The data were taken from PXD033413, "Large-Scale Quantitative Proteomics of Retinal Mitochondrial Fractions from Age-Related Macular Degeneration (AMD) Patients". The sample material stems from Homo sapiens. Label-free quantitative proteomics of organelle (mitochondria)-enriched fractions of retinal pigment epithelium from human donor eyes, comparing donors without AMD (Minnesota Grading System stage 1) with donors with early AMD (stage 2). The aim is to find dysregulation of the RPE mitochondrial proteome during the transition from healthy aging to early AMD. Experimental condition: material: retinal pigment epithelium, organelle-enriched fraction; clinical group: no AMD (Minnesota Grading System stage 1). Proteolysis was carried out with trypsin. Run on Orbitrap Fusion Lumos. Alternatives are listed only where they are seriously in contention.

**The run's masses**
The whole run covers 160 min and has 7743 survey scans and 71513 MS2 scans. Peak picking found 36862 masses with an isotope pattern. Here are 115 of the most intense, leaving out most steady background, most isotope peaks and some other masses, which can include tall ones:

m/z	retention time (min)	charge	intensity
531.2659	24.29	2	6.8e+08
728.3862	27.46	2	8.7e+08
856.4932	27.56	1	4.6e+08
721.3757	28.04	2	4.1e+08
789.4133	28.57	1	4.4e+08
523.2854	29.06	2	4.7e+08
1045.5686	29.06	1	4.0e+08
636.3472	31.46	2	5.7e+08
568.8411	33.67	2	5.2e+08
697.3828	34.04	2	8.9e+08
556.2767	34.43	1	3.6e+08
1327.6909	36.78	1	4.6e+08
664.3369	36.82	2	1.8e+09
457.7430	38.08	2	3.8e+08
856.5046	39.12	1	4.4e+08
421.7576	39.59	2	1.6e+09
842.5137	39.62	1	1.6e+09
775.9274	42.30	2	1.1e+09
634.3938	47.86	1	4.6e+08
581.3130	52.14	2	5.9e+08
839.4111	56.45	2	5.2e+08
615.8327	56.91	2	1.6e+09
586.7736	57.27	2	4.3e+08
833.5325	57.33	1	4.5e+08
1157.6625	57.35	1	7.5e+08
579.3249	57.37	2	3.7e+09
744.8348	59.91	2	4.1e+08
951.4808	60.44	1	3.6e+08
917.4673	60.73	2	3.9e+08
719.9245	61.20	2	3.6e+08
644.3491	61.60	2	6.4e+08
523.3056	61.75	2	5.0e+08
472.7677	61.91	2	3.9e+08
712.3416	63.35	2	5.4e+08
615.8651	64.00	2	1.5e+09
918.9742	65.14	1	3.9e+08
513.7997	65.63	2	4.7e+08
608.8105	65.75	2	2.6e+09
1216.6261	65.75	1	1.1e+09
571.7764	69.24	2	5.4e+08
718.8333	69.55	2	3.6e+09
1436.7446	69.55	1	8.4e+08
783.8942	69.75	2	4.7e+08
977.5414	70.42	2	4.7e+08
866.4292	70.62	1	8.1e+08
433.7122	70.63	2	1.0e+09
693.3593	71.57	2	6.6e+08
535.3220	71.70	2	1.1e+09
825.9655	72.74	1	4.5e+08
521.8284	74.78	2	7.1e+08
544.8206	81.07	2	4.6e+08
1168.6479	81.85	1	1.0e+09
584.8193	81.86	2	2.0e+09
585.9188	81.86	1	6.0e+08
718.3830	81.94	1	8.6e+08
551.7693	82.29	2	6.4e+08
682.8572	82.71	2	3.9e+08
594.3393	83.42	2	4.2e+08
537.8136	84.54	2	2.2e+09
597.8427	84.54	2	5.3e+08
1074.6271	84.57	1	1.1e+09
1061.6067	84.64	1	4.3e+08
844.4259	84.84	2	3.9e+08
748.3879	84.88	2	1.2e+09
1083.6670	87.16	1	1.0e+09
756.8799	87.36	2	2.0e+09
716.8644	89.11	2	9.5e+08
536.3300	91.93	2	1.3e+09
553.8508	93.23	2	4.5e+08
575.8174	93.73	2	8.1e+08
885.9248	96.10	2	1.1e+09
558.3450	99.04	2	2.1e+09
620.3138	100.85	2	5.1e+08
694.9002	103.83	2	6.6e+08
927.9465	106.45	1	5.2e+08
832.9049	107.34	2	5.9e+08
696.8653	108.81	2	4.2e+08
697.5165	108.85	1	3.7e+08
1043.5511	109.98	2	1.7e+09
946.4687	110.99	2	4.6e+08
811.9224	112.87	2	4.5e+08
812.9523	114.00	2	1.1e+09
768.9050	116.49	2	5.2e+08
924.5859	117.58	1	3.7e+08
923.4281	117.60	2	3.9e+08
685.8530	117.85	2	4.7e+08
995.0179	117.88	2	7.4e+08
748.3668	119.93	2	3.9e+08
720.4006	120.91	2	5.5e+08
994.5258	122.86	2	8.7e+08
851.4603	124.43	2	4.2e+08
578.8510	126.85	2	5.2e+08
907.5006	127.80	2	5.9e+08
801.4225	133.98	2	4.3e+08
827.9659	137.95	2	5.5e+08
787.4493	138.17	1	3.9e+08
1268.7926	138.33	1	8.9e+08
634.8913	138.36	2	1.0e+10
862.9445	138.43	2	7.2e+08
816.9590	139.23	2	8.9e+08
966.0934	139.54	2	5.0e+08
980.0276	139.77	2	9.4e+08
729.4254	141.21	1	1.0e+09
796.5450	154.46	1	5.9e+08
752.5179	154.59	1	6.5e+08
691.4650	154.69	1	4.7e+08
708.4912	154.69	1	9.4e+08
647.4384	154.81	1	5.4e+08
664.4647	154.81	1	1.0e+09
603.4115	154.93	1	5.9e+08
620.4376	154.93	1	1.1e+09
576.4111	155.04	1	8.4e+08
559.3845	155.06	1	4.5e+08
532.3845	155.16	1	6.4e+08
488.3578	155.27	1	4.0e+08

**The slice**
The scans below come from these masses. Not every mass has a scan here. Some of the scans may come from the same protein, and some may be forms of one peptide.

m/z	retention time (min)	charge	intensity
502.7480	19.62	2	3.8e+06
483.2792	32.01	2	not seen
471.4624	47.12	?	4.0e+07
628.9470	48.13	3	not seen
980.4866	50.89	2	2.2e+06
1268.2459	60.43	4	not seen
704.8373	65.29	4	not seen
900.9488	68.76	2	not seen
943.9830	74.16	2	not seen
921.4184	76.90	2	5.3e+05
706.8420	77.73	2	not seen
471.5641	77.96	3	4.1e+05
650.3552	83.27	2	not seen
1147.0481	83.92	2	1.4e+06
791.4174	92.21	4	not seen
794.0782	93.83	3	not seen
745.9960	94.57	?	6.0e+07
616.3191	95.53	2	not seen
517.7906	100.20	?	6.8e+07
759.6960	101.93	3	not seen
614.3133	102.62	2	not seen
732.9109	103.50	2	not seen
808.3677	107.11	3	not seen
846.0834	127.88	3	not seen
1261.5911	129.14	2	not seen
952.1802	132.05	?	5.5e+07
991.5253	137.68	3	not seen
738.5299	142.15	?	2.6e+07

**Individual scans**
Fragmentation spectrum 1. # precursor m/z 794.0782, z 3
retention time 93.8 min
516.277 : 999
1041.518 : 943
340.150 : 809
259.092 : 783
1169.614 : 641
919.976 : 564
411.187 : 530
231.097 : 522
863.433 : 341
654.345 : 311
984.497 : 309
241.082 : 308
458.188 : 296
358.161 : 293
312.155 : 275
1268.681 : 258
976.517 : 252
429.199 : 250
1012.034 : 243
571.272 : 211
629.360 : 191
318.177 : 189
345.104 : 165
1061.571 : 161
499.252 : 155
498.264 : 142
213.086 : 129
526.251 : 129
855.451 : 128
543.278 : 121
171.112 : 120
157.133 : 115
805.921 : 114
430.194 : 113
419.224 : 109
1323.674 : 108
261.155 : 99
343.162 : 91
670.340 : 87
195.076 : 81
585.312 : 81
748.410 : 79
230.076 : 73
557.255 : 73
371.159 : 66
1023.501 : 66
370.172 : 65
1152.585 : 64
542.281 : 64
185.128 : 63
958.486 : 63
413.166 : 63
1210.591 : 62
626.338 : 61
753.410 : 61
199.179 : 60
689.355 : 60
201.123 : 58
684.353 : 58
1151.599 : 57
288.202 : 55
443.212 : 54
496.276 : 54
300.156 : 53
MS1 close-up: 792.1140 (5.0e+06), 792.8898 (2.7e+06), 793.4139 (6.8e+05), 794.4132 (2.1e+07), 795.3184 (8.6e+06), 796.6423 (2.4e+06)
What each peak is: 157.133 is internal AI-CO, 171.112 is internal VA, 185.128 is internal AI, 230.076 is internal DN, 231.097 is a2, 241.082 is b2-H2O, 259.092 is b2, 261.155 is y2, 300.156 is internal EVA, 318.177 is y3, 340.150 is b3-H2O, 343.162 is internal DNL, 345.104 is internal DDN, 358.161 is b3, 370.172 is internal PTGN, 411.187 is b4-H2O, 413.166 is internal GPEE, 419.224 is y4, 429.199 is b4, 458.188 is internal LDDN, 498.264 is y5-H2O, 499.252 is y5-NH3, 516.277 is y5, 542.281 is b5, 585.312 is y11^2, 629.360 is y6, 748.410 is y14^2, 805.921 is y15^2, 863.433 is y16^2, 919.976 is y17^2, 976.517 is y18^2, 984.497 is y9, 1012.034 is y19^2, 1023.501 is y10-H2O, 1041.518 is y10, 1061.571 is y20^2, 1151.599 is y11-H2O, 1152.585 is y11-NH3, 1169.614 is y11, 1268.681 is y12
Proposed sequence: EEVAILDDNLVKGPEELPTGNK 0.99

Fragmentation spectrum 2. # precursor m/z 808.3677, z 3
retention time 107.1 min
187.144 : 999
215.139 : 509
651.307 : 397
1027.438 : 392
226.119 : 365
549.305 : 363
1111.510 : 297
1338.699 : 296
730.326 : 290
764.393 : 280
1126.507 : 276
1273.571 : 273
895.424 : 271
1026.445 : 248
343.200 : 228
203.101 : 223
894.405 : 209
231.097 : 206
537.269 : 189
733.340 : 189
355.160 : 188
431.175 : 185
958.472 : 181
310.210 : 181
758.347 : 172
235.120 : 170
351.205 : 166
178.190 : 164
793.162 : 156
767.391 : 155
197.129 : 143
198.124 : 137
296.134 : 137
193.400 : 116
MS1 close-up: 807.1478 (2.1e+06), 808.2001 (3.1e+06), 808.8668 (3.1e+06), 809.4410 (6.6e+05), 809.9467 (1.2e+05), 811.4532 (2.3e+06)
What each peak is: 203.101 is a2, 231.097 is b2, 355.160 is internal PQE, 431.175 is b4, 537.269 is y4, 651.307 is y5, 730.326 is b7, 733.340 is y12^2, 764.393 is y6, 895.424 is y7, 1111.510 is y9
Proposed sequence: TEEAEGILDPQESEMLNFNEK 0.90

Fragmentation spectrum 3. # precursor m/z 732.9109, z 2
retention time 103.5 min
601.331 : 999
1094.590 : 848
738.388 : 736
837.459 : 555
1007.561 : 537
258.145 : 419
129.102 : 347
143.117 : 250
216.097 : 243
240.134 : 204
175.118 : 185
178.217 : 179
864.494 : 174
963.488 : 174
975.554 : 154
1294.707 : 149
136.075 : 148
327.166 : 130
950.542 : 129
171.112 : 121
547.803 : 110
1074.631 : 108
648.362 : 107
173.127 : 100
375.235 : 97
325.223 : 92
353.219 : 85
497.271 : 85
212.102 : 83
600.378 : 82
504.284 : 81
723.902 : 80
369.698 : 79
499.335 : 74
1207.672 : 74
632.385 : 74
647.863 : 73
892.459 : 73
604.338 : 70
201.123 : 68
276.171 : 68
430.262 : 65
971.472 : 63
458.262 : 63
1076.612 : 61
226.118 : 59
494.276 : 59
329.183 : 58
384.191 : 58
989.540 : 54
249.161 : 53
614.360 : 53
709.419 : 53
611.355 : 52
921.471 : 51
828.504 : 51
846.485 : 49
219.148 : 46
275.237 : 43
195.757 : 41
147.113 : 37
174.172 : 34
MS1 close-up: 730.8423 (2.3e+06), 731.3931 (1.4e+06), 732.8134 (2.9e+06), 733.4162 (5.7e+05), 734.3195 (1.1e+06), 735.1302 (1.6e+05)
What each peak is: 143.117 is a2, 171.112 is b2, 173.127 is internal LS-CO, 175.118 is y1, 201.123 is internal LS, 240.134 is b3-H2O, 258.145 is b3, 353.219 is b4-H2O, 375.235 is y3, 458.262 is b5, 497.271 is b6-H2O, 504.284 is y4, 547.803 is y10^2, 601.331 is y5, 604.338 is y11^2, 647.863 is y12^2, 648.362 is y12^2 iso1, 709.419 is b8-H2O, 723.902 is parent-H2O^2, 738.388 is y6, 837.459 is y7, 846.485 is b9-H2O, 864.494 is b9, 950.542 is y8, 989.540 is y9-H2O, 1007.561 is y9, 1094.590 is y10, 1207.672 is y11, 1294.707 is y12
Proposed sequence: GLSLSGLVHPELSR 0.99

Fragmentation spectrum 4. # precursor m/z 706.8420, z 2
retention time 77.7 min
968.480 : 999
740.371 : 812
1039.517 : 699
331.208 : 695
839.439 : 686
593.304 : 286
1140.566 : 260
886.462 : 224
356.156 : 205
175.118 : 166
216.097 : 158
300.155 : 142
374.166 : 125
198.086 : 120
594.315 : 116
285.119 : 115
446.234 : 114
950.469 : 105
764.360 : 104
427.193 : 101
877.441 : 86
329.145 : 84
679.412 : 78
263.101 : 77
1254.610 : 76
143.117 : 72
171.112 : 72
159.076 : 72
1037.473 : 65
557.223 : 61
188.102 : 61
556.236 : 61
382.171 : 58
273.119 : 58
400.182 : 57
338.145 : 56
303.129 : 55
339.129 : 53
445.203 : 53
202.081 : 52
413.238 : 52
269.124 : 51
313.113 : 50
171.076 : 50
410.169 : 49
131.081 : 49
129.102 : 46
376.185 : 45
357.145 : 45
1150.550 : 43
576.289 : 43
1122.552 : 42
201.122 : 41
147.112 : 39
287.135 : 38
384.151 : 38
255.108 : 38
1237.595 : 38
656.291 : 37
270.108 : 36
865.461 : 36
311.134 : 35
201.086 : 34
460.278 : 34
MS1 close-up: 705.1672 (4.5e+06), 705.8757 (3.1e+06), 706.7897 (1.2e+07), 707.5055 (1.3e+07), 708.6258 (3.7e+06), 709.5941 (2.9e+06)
What each peak is: 131.081 is a2, 159.076 is b2, 175.118 is y1, 188.102 is internal NT-CO, 198.086 is internal NT-H2O, 201.086 is internal AE, 202.081 is internal SN, 216.097 is internal NT, 255.108 is b3-H2O, 269.124 is internal NTA-H2O, 273.119 is b3, 285.119 is internal SNT-H2O, 287.135 is internal NTA, 300.155 is internal AEV, 303.129 is internal SNT, 331.208 is y3, 356.156 is b4-H2O, 374.166 is b4, 410.169 is internal FFD, 427.193 is b5-H2O, 445.203 is b5, 446.234 is y4, 556.236 is b6-H2O, 557.223 is b6-NH3, 593.304 is y5, 656.291 is b7-NH3, 740.371 is y6, 839.439 is y7, 950.469 is y8-H2O, 968.480 is y8, 1039.517 is y9, 1122.552 is y10-H2O, 1140.566 is y10, 1254.610 is y11
Proposed sequence: ASNTAEVFFDGVR 0.99
Probable co-eluting peptide: FDLC[+57.0215]LTEQQMK [z=2] - 147.112 is y1, 263.101 is b2, 376.185 is b3, 764.360 is y6, 877.441 is y7, 1037.473 is y8, 1150.550 is y9

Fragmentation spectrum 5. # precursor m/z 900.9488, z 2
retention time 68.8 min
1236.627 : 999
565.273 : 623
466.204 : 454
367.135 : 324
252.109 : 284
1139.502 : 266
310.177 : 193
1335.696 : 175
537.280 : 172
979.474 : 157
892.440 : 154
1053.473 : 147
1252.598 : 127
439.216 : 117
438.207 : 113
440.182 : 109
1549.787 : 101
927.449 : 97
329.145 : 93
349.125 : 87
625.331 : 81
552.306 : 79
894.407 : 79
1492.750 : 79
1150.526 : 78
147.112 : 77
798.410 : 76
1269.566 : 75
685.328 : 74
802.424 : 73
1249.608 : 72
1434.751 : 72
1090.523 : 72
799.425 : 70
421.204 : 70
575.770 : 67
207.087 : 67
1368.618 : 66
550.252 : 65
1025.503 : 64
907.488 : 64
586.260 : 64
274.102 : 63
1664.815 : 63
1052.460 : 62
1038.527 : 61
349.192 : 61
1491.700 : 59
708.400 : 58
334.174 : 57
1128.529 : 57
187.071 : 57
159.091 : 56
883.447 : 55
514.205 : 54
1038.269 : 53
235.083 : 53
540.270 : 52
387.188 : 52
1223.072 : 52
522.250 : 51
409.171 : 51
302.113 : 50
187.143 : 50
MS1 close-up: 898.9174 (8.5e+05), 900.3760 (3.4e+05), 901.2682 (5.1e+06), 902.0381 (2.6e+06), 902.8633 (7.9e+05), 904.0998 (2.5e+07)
What each peak is: 147.112 is y1, 235.083 is b2-NH3, 252.109 is b2, 310.177 is y2, 329.145 is internal NDV, 349.125 is b3-H2O, 367.135 is b3, 421.204 is y3-H2O, 438.207 is a4, 439.216 is y3, 466.204 is b4, 537.280 is a5, 552.306 is y4, 565.273 is b5, 575.770 is b11^2, 586.260 is internal PTMAQG, 708.400 is y6, 892.440 is parent-NH3^2, 894.407 is b8, 907.488 is y8, 1038.527 is y9, 1150.526 is b11, 1236.627 is y11, 1249.608 is b12, 1335.696 is y12, 1434.751 is y13, 1549.787 is y14
Proposed sequence: HNDVVPTMAQGVLEYK 0.70; or HNDVVPTMAQGVIEYK 0.30
These differ only by I and L, which have the same mass.
Probable co-eluting peptide: ITGDYLC[+57.0215]SPEENIYK [z=2] - 387.188 is b4, 550.252 is b5, 979.474 is y8, 1139.502 is y9

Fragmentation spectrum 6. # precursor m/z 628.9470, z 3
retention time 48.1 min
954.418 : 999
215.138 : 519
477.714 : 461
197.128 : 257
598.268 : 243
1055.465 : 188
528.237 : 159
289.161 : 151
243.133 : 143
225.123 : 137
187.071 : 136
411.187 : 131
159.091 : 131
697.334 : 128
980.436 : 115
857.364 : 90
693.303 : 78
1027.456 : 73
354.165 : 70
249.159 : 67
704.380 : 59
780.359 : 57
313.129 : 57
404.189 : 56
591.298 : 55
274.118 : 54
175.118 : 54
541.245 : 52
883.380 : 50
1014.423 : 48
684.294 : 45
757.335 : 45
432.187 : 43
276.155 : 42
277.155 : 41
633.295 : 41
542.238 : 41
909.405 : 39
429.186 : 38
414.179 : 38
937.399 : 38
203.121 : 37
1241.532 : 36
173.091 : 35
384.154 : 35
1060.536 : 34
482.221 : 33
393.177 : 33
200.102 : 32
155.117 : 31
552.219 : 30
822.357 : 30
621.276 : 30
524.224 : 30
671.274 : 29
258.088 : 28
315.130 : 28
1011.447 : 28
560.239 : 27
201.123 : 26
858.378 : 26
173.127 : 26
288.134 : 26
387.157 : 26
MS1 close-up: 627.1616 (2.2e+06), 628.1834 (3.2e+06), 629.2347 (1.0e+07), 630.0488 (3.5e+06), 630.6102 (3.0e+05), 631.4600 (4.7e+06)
What each peak is: 159.091 is immonium W, 175.118 is y1, 187.071 is internal EG, 215.138 is a2, 225.123 is b2-H2O, 243.133 is b2, 258.088 is internal PC[+57.0215], 274.118 is internal SW, 288.134 is internal WT, 289.161 is y3, 315.130 is internal EGAG, 354.165 is b3-H2O, 387.157 is y4-NH3, 404.189 is y4, 411.187 is b4-H2O, 414.179 is internal PC[+57.0215]VG, 429.186 is y8^2, 432.187 is internal GSWT, 477.714 is y9^2, 482.221 is b5-H2O, 524.224 is y5-NH3, 528.237 is y10^2, 541.245 is y5, 598.268 is y6, 621.276 is y11^2, 684.294 is y13-H2O^2, 693.303 is y13^2, 697.334 is y7, 757.335 is y15^2, 857.364 is y8, 937.399 is y9-NH3, 954.418 is y9, 1055.465 is y10
Proposed sequence: ELEGAGSWTPC[+57.0215]VGHDGGR 0.99
Probable co-eluting peptide: YLAEFATGNDR [z=2] - 277.155 is b2, 633.295 is y6, 780.359 is y7, 909.405 is y8, 980.436 is y9

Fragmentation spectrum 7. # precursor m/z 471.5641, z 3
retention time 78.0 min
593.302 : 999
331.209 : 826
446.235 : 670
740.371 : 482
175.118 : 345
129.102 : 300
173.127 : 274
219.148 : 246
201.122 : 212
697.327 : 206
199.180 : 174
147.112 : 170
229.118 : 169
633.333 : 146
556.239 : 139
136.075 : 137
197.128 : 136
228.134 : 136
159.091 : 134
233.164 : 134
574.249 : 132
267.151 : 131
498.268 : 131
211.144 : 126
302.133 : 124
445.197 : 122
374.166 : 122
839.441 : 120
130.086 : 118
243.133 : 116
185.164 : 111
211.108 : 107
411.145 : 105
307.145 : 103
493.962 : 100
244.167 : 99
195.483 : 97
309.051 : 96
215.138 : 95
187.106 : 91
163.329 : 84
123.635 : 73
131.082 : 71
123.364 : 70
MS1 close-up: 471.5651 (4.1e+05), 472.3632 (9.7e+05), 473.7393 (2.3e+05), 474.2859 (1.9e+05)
Same neutral mass as scan 4, at another charge and at about the same time. Recurring here: that scan's b4, b5, y1, y3, y4, y5, y6 and y7.
What each peak is: 131.082 is a2, 175.118 is y1, 201.122 is internal EV-CO, 211.108 is internal EV-H2O, 229.118 is internal EV, 302.133 is internal TAE, 331.209 is y3, 374.166 is b4, 445.197 is b5, 446.235 is y4, 556.239 is b6-H2O, 574.249 is b6, 593.302 is y5, 740.371 is y6, 839.441 is y7
Proposed sequence: ASNTAEVFFDGVR 0.99

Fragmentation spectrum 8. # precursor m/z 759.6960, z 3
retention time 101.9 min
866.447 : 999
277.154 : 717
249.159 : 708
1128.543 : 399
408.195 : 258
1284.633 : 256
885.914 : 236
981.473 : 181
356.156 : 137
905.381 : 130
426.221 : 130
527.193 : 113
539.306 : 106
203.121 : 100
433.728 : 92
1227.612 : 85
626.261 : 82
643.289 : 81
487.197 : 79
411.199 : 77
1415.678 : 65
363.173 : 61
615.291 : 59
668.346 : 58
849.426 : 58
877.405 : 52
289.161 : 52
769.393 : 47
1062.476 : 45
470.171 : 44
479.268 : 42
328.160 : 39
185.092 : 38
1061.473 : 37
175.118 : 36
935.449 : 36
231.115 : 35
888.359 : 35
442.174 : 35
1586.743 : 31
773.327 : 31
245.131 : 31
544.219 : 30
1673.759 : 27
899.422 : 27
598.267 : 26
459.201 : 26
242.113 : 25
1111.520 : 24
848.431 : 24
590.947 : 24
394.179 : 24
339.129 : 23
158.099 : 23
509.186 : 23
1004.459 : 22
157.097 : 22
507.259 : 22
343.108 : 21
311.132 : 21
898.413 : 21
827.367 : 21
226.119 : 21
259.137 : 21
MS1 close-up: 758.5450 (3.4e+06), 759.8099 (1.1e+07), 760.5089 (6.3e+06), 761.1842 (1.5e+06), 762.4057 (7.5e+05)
What each peak is: 157.097 is internal GV, 175.118 is y1, 185.092 is internal PS, 203.121 is internal MV-CO, 231.115 is internal MV, 242.113 is internal PSG, 245.131 is internal IM, 249.159 is a2, 277.154 is b2, 289.161 is y2, 356.156 is internal PSGN, 408.195 is b3, 426.221 is y3, 433.728 is y7^2, 479.268 is a4, 487.197 is internal PSGNM, 507.259 is b4, 539.306 is y4, 544.219 is internal PSGNMG, 668.346 is y5, 769.393 is y6, 848.431 is y7-H2O, 849.426 is y7-NH3, 866.447 is y7, 877.405 is y16-NH3^2, 885.914 is y16^2, 935.449 is y17^2, 981.473 is y8, 1111.520 is y9-NH3, 1128.543 is y9, 1227.612 is y10, 1284.633 is y11, 1415.678 is y12, 1586.743 is y14, 1673.759 is y15
Proposed sequence: YIMVPSGNMGVFDPTEIHNR 0.99

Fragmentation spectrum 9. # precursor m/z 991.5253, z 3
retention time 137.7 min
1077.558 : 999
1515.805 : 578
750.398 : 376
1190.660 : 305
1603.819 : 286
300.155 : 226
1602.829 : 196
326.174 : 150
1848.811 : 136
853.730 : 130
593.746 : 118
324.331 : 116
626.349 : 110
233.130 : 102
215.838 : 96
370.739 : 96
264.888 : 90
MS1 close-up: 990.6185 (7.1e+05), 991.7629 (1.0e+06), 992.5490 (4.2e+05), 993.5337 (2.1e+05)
What each peak is: 300.155 is b3, 626.349 is b6, 750.398 is y7, 1077.558 is y10, 1515.805 is y14, 1602.829 is y15, 1603.819 is y15 iso1
Proposed sequence: ADIINVVNGPITYSPDILPMVGPHQGVR 0.90

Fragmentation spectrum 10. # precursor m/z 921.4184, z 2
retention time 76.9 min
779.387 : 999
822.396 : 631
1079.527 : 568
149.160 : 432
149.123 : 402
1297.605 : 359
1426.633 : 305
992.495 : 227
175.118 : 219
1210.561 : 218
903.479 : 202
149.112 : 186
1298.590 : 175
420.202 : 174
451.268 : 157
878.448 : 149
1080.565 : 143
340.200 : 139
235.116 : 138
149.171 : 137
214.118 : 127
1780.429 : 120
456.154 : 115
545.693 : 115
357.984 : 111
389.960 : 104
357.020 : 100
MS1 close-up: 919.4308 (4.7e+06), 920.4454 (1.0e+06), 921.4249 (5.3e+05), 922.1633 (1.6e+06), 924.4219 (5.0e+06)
What each peak is: 175.118 is y1, 214.118 is internal NV, 420.202 is y3, 779.387 is y6, 878.448 is y7, 992.495 is y8, 1079.527 is y9, 1210.561 is y10, 1297.605 is y11, 1426.633 is y12
Proposed sequence: VAGGMESMSNVPYVMNR 0.99

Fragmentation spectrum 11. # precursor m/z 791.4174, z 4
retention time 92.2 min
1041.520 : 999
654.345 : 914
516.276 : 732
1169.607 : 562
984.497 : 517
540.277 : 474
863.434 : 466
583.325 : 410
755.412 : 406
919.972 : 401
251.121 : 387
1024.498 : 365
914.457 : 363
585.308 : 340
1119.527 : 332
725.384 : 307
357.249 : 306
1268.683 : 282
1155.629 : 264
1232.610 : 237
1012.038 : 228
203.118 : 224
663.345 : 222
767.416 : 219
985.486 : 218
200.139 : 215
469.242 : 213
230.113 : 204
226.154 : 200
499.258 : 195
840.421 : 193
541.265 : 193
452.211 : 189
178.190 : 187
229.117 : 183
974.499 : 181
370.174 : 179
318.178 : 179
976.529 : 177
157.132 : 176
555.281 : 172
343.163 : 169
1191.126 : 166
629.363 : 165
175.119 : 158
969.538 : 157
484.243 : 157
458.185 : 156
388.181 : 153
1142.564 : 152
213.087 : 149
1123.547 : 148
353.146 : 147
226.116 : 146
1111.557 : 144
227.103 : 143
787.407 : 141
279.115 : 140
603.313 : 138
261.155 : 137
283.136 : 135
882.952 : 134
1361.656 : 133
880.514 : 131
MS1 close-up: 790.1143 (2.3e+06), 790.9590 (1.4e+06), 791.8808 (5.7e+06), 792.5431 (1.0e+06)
Against scan 1, the neutral mass is about 782.43 Da heavier. Shared peaks include that scan's y9, y11, y11^2, y12, y16^2, y17^2, y18^2 and y19^2. Shifted by that mass: scan 1's b2 to 1041.520 (b10 here).
What each peak is: 213.087 is b2-NH3, 226.154 is internal PK, 227.103 is internal PE, 229.117 is internal EV, 230.113 is b2, 261.155 is y2, 283.136 is b3-H2O, 318.178 is y3, 343.163 is internal DNL, 370.174 is b4-H2O, 388.181 is b4, 458.185 is internal LDDN, 469.242 is b5-H2O, 484.243 is y9-NH3^2, 516.276 is y5, 540.277 is b6-H2O, 541.265 is b6-NH3, 585.308 is y11^2, 629.363 is y6, 654.345 is b13-NH3^2, 863.434 is y16^2, 919.972 is y17^2, 976.529 is y18^2, 984.497 is y9, 1012.038 is y19^2, 1024.498 is b10-NH3, 1041.520 is b10, 1169.607 is y11, 1268.683 is y12
Proposed sequence: QTASVAPKEEVAILDDNLVKGPEELPTGNK 0.90

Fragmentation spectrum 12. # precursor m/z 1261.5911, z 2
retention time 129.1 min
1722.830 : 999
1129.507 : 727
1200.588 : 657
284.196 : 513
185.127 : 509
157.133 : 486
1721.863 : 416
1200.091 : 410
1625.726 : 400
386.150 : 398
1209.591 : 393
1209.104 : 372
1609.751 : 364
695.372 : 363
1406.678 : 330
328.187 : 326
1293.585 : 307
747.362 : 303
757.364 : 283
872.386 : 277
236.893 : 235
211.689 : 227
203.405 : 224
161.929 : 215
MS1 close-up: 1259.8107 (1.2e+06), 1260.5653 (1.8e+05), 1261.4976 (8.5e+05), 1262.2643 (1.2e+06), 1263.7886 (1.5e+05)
What each peak is: 157.133 is a2, 185.127 is b2, 284.196 is b3, 328.187 is internal VLD, 386.150 is internal PC[+57.0215]Q, 757.364 is y6, 872.386 is y7, 1129.507 is y9, 1625.726 is y13
Proposed sequence: AIVLDPC[+57.0215]QGYLYWADWDTHAK 0.90

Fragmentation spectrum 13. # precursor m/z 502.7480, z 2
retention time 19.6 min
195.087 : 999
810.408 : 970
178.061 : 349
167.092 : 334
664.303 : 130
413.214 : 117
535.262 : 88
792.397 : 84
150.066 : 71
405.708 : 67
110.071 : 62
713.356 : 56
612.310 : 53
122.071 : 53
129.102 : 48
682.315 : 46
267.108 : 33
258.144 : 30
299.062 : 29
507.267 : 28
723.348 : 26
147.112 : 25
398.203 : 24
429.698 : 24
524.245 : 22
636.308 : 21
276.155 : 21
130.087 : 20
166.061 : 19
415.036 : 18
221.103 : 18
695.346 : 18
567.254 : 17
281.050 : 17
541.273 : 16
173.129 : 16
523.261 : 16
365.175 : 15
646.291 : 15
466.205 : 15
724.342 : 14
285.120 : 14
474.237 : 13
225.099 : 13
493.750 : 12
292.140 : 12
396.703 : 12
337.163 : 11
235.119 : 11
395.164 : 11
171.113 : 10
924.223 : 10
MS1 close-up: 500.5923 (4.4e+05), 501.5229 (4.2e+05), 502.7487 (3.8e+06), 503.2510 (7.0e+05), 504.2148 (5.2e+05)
What each peak is: 110.071 is immonium H, 129.102 is y1-H2O, 130.087 is y1-NH3, 147.112 is y1, 167.092 is a2, 195.087 is b2, 235.119 is internal HP, 258.144 is y2-H2O, 267.108 is internal HE, 276.155 is y2, 292.140 is b3, 337.163 is internal AQH, 365.175 is b7^2, 395.164 is internal QHE, 396.703 is y7-H2O^2, 398.203 is internal PTAQ, 405.708 is y7^2, 413.214 is y3, 429.698 is b8^2, 466.205 is internal AQHE, 474.237 is y8^2, 493.750 is parent-H2O^2, 523.261 is y4-H2O, 524.245 is y4-NH3, 535.262 is internal PTAQH, 541.273 is y4, 612.310 is y5, 664.303 is internal PTAQHE, 695.346 is y6-H2O, 713.356 is y6, 792.397 is y7-H2O, 810.408 is y7
Proposed sequence: GHPTAQHEK 0.99

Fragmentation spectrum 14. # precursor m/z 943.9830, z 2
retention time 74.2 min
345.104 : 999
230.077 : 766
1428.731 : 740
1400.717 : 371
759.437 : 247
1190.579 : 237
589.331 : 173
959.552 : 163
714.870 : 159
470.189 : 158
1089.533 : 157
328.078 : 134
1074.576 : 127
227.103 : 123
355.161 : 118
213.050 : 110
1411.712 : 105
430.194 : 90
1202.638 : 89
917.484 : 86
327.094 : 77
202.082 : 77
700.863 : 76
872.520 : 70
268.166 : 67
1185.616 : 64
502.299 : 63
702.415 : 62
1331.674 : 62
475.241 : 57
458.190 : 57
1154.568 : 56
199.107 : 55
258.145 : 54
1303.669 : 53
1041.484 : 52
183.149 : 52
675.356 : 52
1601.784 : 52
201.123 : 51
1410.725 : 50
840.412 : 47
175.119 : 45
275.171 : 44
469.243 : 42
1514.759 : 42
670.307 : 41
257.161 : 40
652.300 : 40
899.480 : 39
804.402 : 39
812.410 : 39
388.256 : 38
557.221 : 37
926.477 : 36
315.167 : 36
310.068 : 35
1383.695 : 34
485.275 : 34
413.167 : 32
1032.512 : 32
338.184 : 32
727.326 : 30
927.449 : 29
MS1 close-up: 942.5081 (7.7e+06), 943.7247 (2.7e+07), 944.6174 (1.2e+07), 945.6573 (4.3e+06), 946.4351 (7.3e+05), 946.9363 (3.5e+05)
What each peak is: 175.119 is y1, 268.166 is b3-H2O, 315.167 is internal ISN, 338.184 is y2, 469.243 is b5-H2O, 475.241 is y3, 675.356 is y5, 700.863 is y12^2, 804.402 is y6, 899.480 is y7-H2O, 917.484 is y7, 1032.512 is y8, 1089.533 is y9, 1190.579 is y10, 1303.669 is y11, 1383.695 is y12-NH3, 1400.717 is y12, 1514.759 is y13, 1601.784 is y14
Proposed sequence: ATISNPITGDLETVHYR 0.99

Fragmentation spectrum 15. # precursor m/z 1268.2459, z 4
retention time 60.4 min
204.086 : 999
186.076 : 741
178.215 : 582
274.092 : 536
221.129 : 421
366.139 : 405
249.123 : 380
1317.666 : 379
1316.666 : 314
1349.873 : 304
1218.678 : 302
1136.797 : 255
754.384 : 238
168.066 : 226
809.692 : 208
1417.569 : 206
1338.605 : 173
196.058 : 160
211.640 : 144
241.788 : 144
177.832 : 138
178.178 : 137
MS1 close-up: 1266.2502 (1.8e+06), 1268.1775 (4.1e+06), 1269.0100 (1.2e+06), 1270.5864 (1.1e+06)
What each peak is: none made
Proposed sequence: unknown

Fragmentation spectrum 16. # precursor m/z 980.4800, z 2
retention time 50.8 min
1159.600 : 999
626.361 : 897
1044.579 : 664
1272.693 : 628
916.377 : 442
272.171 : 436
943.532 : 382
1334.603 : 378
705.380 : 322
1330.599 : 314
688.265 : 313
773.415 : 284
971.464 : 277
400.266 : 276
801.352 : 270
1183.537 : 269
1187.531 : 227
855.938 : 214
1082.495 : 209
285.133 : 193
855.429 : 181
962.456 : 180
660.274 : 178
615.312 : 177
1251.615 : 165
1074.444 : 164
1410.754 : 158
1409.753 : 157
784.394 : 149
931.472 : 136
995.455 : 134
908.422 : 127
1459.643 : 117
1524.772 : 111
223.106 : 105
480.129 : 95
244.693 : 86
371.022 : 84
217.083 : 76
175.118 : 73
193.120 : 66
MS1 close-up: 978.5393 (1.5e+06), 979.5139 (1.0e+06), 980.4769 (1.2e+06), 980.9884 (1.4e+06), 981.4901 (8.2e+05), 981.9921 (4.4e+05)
What each peak is: 175.118 is y1, 217.083 is internal DT, 223.106 is a2, 272.171 is y2, 400.266 is y3, 626.361 is y5, 660.274 is a6, 688.265 is b6, 705.380 is y12^2, 801.352 is b7, 855.429 is y15^2, 855.938 is y15^2 iso1, 916.377 is b8, 943.532 is y8, 971.464 is parent-H2O^2, 1044.579 is y9, 1074.444 is b10, 1159.600 is y10, 1187.531 is b11, 1272.693 is y11, 1334.603 is b12, 1409.753 is y12, 1410.754 is y12 iso1, 1524.772 is y13
Proposed sequence: SYGQDHLDTGLFPEKPR 0.99

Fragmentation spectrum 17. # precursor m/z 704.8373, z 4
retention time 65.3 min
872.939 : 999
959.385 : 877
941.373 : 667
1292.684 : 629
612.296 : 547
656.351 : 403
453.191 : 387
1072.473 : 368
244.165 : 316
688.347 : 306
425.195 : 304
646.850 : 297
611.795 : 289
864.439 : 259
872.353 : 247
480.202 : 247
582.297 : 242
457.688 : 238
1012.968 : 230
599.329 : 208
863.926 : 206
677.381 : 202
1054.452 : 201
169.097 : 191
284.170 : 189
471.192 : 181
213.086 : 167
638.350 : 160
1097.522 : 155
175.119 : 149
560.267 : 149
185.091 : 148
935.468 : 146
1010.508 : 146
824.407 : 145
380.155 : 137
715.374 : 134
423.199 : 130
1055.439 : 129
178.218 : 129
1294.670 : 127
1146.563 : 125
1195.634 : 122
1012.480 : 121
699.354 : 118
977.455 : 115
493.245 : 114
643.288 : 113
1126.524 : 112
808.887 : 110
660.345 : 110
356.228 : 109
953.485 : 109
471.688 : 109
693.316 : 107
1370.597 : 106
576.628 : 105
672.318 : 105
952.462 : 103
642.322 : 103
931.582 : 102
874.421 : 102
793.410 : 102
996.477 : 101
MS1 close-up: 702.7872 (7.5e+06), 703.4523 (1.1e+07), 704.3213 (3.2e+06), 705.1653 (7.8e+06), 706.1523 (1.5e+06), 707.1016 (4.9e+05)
What each peak is: 169.097 is internal PA, 185.091 is internal PS, 284.170 is y2, 423.199 is b4, 453.191 is internal PSMH, 471.192 is b9-H2O^2, 471.688 is b9-NH3^2, 480.202 is b9^2, 582.297 is y16^3, 599.329 is y5, 643.288 is b6, 646.850 is y12^2, 656.351 is y6, 715.374 is y13^2, 793.410 is y7, 824.407 is y15^2, 863.926 is y16-H2O^2, 864.439 is y8, 872.353 is b8, 872.939 is y16^2, 935.468 is y9, 941.373 is b9-H2O, 959.385 is b9, 1012.480 is b19^2, 1054.452 is b10-H2O, 1055.439 is b10-NH3, 1072.473 is b10, 1195.634 is y11, 1292.684 is y12
Proposed sequence: LGDHGYDNSLPSMHPFLAAHGPAFHK 0.99

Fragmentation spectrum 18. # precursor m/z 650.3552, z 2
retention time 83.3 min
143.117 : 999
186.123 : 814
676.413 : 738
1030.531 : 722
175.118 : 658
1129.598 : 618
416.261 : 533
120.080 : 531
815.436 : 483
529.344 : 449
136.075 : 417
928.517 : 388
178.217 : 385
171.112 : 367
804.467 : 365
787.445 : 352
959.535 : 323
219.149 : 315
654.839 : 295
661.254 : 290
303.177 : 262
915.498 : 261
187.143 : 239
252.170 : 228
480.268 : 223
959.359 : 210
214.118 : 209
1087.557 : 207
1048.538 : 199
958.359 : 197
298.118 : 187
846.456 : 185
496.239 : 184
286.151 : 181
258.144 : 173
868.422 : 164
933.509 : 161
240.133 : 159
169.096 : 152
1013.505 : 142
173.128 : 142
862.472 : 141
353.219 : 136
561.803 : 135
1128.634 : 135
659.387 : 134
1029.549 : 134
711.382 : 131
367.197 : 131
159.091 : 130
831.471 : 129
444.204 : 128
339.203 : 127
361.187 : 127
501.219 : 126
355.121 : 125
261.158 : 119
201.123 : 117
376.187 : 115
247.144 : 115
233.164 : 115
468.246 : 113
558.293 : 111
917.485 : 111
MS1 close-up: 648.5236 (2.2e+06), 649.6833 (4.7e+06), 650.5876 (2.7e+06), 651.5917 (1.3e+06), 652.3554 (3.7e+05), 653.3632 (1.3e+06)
What each peak is: 120.080 is immonium F, 143.117 is a2, 171.112 is b2, 175.118 is y1, 233.164 is internal FL-CO, 252.170 is b3-H2O, 261.158 is internal FL, 286.151 is y2-NH3, 303.177 is y2, 339.203 is a4, 355.121 is internal N[-17.0265]EQ, 367.197 is b4, 416.261 is y3, 468.246 is a5, 496.239 is b5, 529.344 is y4, 659.387 is y5-NH3, 676.413 is y5, 787.445 is y6-NH3, 804.467 is y6, 915.498 is y7-H2O, 933.509 is y7, 1013.505 is y8-NH3, 1030.531 is y8, 1129.598 is y9
Proposed sequence: GIVN[-17.0265]EQFLLQR 0.75

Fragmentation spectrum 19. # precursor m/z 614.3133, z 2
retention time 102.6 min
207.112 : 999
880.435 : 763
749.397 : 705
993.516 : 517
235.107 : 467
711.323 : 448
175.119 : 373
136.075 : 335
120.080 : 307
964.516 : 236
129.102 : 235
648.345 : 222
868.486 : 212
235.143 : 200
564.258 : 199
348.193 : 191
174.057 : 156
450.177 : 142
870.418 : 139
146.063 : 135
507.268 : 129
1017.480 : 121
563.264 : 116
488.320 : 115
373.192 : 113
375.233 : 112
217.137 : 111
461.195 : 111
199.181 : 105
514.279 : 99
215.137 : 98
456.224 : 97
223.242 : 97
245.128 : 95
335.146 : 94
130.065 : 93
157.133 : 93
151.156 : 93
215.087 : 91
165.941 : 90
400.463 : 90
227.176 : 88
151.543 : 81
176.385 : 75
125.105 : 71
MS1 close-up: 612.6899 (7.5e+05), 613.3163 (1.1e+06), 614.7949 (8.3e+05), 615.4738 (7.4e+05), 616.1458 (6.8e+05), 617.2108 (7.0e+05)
What each peak is: 120.080 is immonium F, 175.119 is y1, 207.112 is a2, 235.107 is b2, 348.193 is b3, 375.233 is y3, 488.320 is y4, 648.345 is y5, 749.397 is y6, 880.435 is y7, 993.516 is y8
Proposed sequence: SFLMTC[+57.0215]ISLR 0.99

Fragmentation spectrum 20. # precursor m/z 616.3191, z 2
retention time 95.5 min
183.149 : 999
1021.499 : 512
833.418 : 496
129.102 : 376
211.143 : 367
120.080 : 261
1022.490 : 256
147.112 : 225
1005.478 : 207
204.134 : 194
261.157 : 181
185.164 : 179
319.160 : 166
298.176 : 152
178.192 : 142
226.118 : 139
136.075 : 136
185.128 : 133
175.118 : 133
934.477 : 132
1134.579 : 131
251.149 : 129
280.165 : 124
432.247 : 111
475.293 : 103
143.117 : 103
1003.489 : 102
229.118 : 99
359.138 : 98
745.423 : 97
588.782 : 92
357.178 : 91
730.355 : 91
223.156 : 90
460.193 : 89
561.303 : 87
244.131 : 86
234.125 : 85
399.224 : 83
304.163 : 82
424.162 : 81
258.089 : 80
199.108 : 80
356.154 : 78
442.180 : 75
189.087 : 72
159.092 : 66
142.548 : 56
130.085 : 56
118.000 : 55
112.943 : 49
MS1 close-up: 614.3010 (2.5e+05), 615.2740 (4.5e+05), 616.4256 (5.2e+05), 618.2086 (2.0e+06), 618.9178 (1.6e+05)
What each peak is: 129.102 is y1-H2O, 130.085 is y1-NH3, 147.112 is y1, 183.149 is a2, 189.087 is internal ST, 199.108 is internal TP, 211.143 is b2, 244.131 is y2-NH3, 258.089 is internal PC[+57.0215], 261.157 is y2, 280.165 is b3-H2O, 298.176 is b3, 359.138 is internal TPC[+57.0215], 399.224 is b4, 475.293 is y4, 833.418 is y7, 934.477 is y8, 1003.489 is y9-H2O, 1021.499 is y9, 1134.579 is y10
Proposed sequence: PISTPC[+57.0215]TTINK 0.99

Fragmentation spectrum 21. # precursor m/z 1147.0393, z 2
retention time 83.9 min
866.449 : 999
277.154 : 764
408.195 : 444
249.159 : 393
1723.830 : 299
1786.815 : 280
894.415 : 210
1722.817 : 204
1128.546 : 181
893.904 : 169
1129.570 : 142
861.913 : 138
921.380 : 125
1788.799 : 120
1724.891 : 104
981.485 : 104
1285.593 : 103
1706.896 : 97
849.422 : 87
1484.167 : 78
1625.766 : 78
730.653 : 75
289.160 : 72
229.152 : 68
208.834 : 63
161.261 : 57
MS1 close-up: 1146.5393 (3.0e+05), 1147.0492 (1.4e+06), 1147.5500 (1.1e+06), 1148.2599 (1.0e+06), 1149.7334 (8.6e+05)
Against scan 8, this peptide measures about 16.00 Da heavier. The peaks in common include that scan's b2, b3, y2, y7, y8 and y9. Moved by the same mass, divided by the ion's charge: that scan's y16^2 to 893.904.
What each peak is: 249.159 is a2, 277.154 is b2, 289.160 is y2, 408.195 is b3, 849.422 is y7-NH3, 861.913 is y16-CH4SO^2, 866.449 is y7, 893.904 is y16^2, 981.485 is y8, 1128.546 is y9, 1625.766 is y15-CH4SO, 1722.817 is y16-CH4SO, 1723.830 is y16-CH4SO iso1, 1786.815 is y16
Proposed sequence: YIMVPSGNM[+15.9949]GVFDPTEIHNR 0.90

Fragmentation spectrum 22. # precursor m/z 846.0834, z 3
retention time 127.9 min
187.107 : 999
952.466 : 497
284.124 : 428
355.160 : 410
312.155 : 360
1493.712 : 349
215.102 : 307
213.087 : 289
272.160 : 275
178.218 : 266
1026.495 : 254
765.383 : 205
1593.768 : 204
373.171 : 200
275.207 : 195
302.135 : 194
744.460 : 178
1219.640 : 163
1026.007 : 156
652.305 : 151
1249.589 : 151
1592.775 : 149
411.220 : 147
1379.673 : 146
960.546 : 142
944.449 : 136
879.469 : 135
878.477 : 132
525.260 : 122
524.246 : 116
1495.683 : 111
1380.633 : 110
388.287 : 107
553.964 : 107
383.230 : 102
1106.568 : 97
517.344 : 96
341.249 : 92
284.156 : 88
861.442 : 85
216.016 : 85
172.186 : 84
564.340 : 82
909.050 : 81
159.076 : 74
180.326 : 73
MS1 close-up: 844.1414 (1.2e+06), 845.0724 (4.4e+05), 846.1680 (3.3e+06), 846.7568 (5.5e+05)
What each peak is: 159.076 is internal SA, 187.107 is a2, 213.087 is internal PD, 215.102 is b2, 272.160 is internal SAL, 275.207 is y2, 284.124 is b3-H2O, 302.135 is b3, 312.155 is internal PDV, 355.160 is b4-H2O, 373.171 is b4, 388.287 is y3, 744.460 is y6, 952.466 is y16^2, 960.546 is y8, 1026.007 is y17^2, 1219.640 is y10, 1379.673 is y11, 1493.712 is y12, 1592.775 is y13, 1593.768 is y13 iso1
Proposed sequence: DVSALFPDVVNC[+57.0215]MQTDNLELKK 0.99

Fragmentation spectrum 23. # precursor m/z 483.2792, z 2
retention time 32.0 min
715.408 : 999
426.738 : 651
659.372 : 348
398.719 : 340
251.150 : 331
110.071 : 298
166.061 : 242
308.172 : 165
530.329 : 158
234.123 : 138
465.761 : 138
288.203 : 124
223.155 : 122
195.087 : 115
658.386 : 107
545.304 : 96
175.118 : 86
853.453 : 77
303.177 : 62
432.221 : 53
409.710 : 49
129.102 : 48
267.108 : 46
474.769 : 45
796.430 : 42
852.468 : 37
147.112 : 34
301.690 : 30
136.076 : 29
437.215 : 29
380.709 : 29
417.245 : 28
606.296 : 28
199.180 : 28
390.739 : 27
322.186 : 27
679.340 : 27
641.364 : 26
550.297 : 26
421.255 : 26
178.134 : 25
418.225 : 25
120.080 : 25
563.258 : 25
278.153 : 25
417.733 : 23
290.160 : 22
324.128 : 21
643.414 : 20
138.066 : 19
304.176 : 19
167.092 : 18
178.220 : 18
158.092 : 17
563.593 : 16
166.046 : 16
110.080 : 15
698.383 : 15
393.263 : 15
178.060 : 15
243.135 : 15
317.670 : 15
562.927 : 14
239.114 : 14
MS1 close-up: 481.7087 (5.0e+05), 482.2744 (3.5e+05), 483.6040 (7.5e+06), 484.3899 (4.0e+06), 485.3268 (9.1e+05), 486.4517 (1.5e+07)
What each peak is: 110.071 is immonium H, 158.092 is y1-NH3, 167.092 is internal HG-CO, 175.118 is y1, 195.087 is internal HG, 223.155 is a2, 243.135 is internal LE, 251.150 is b2, 290.160 is b3-H2O, 303.177 is y3, 308.172 is b3, 393.263 is a4, 417.733 is y8-H2O^2, 418.225 is y8-NH3^2, 421.255 is b4, 426.738 is y8^2, 432.221 is y4, 474.769 is parent-NH3^2, 545.304 is y5, 641.364 is y6-NH3, 658.386 is y6, 698.383 is y7-NH3, 715.408 is y7, 852.468 is y8
Proposed sequence: IHGLLEAGR 0.99
Probable co-eluting peptide: LGHELELR [z=2] - 288.203 is y2, 417.245 is y3, 437.215 is b4, 530.329 is y4, 550.297 is b5, 659.372 is y5, 679.340 is b6, 796.430 is y6, 853.453 is y7

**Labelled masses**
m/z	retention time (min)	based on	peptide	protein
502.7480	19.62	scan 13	GHPTAQHEK	ACADVL
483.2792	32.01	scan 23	IHGLLEAGR	SPTBN2
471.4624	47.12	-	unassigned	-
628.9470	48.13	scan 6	ELEGAGSWTPC[+57.0215]VGHDGGR	SLC5A5
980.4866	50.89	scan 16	SYGQDHLDTGLFPEKPR	SLC5A6
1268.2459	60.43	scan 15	unassigned	-
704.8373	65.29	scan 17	LGDHGYDNSLPSMHPFLAAHGPAFHK	ENPP4
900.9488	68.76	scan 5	HNDVVPTMAQGVLEYK (I or L uncertain)	PDK2 (or a close relative)
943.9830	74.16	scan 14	ATISNPITGDLETVHYR	P4HA1
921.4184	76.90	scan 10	VAGGMESMSNVPYVMNR	ACAT1
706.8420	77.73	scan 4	ASNTAEVFFDGVR	ACADVL
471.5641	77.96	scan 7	ASNTAEVFFDGVR	ACADVL
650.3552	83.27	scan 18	GIVN[-17.0265]EQFLLQR (uncertain)	ACADVL, if the peptide is right
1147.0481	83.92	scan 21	YIMVPSGNM[+15.9949]GVFDPTEIHNR	CNIH4
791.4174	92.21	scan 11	QTASVAPKEEVAILDDNLVKGPEELPTGNK	SLC5A5
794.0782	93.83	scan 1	EEVAILDDNLVKGPEELPTGNK	SLC5A5
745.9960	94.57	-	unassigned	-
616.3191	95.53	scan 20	PISTPC[+57.0215]TTINK	ACAT1
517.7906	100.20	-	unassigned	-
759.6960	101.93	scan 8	YIMVPSGNMGVFDPTEIHNR	CNIH4
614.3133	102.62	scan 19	SFLMTC[+57.0215]ISLR	GGCX
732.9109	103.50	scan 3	GLSLSGLVHPELSR	ACADVL
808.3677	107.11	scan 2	TEEAEGILDPQESEMLNFNEK	BSPRY
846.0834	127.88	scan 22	DVSALFPDVVNC[+57.0215]MQTDNLELKK	AP1B1
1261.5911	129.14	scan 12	AIVLDPC[+57.0215]QGYLYWADWDTHAK	LRP2
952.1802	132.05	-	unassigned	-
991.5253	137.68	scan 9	ADIINVVNGPITYSPDILPMVGPHQGVR	DMGDH
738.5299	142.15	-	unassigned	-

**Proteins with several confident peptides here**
- Scans 1, 6 and 11: 3 peptides of Sodium/iodide cotransporter (SLC5A5, Q92911). These scans cover residues 570-599 and 619-636 of its 643 residues.
- Scans 3, 4, 7 and 13: 3 peptides of Very long-chain specific acyl-CoA dehydrogenase, mitochondrial (ACADVL, P49748). These scans cover residues 304-316, 518-531 and 592-600 of its 655 residues. Scan 18 may belong here too.
- Scans 10 and 20: 2 peptides of Acetyl-CoA acetyltransferase, mitochondrial (ACAT1, P24752). These scans cover residues 114-124 and 149-165 of its 427 residues.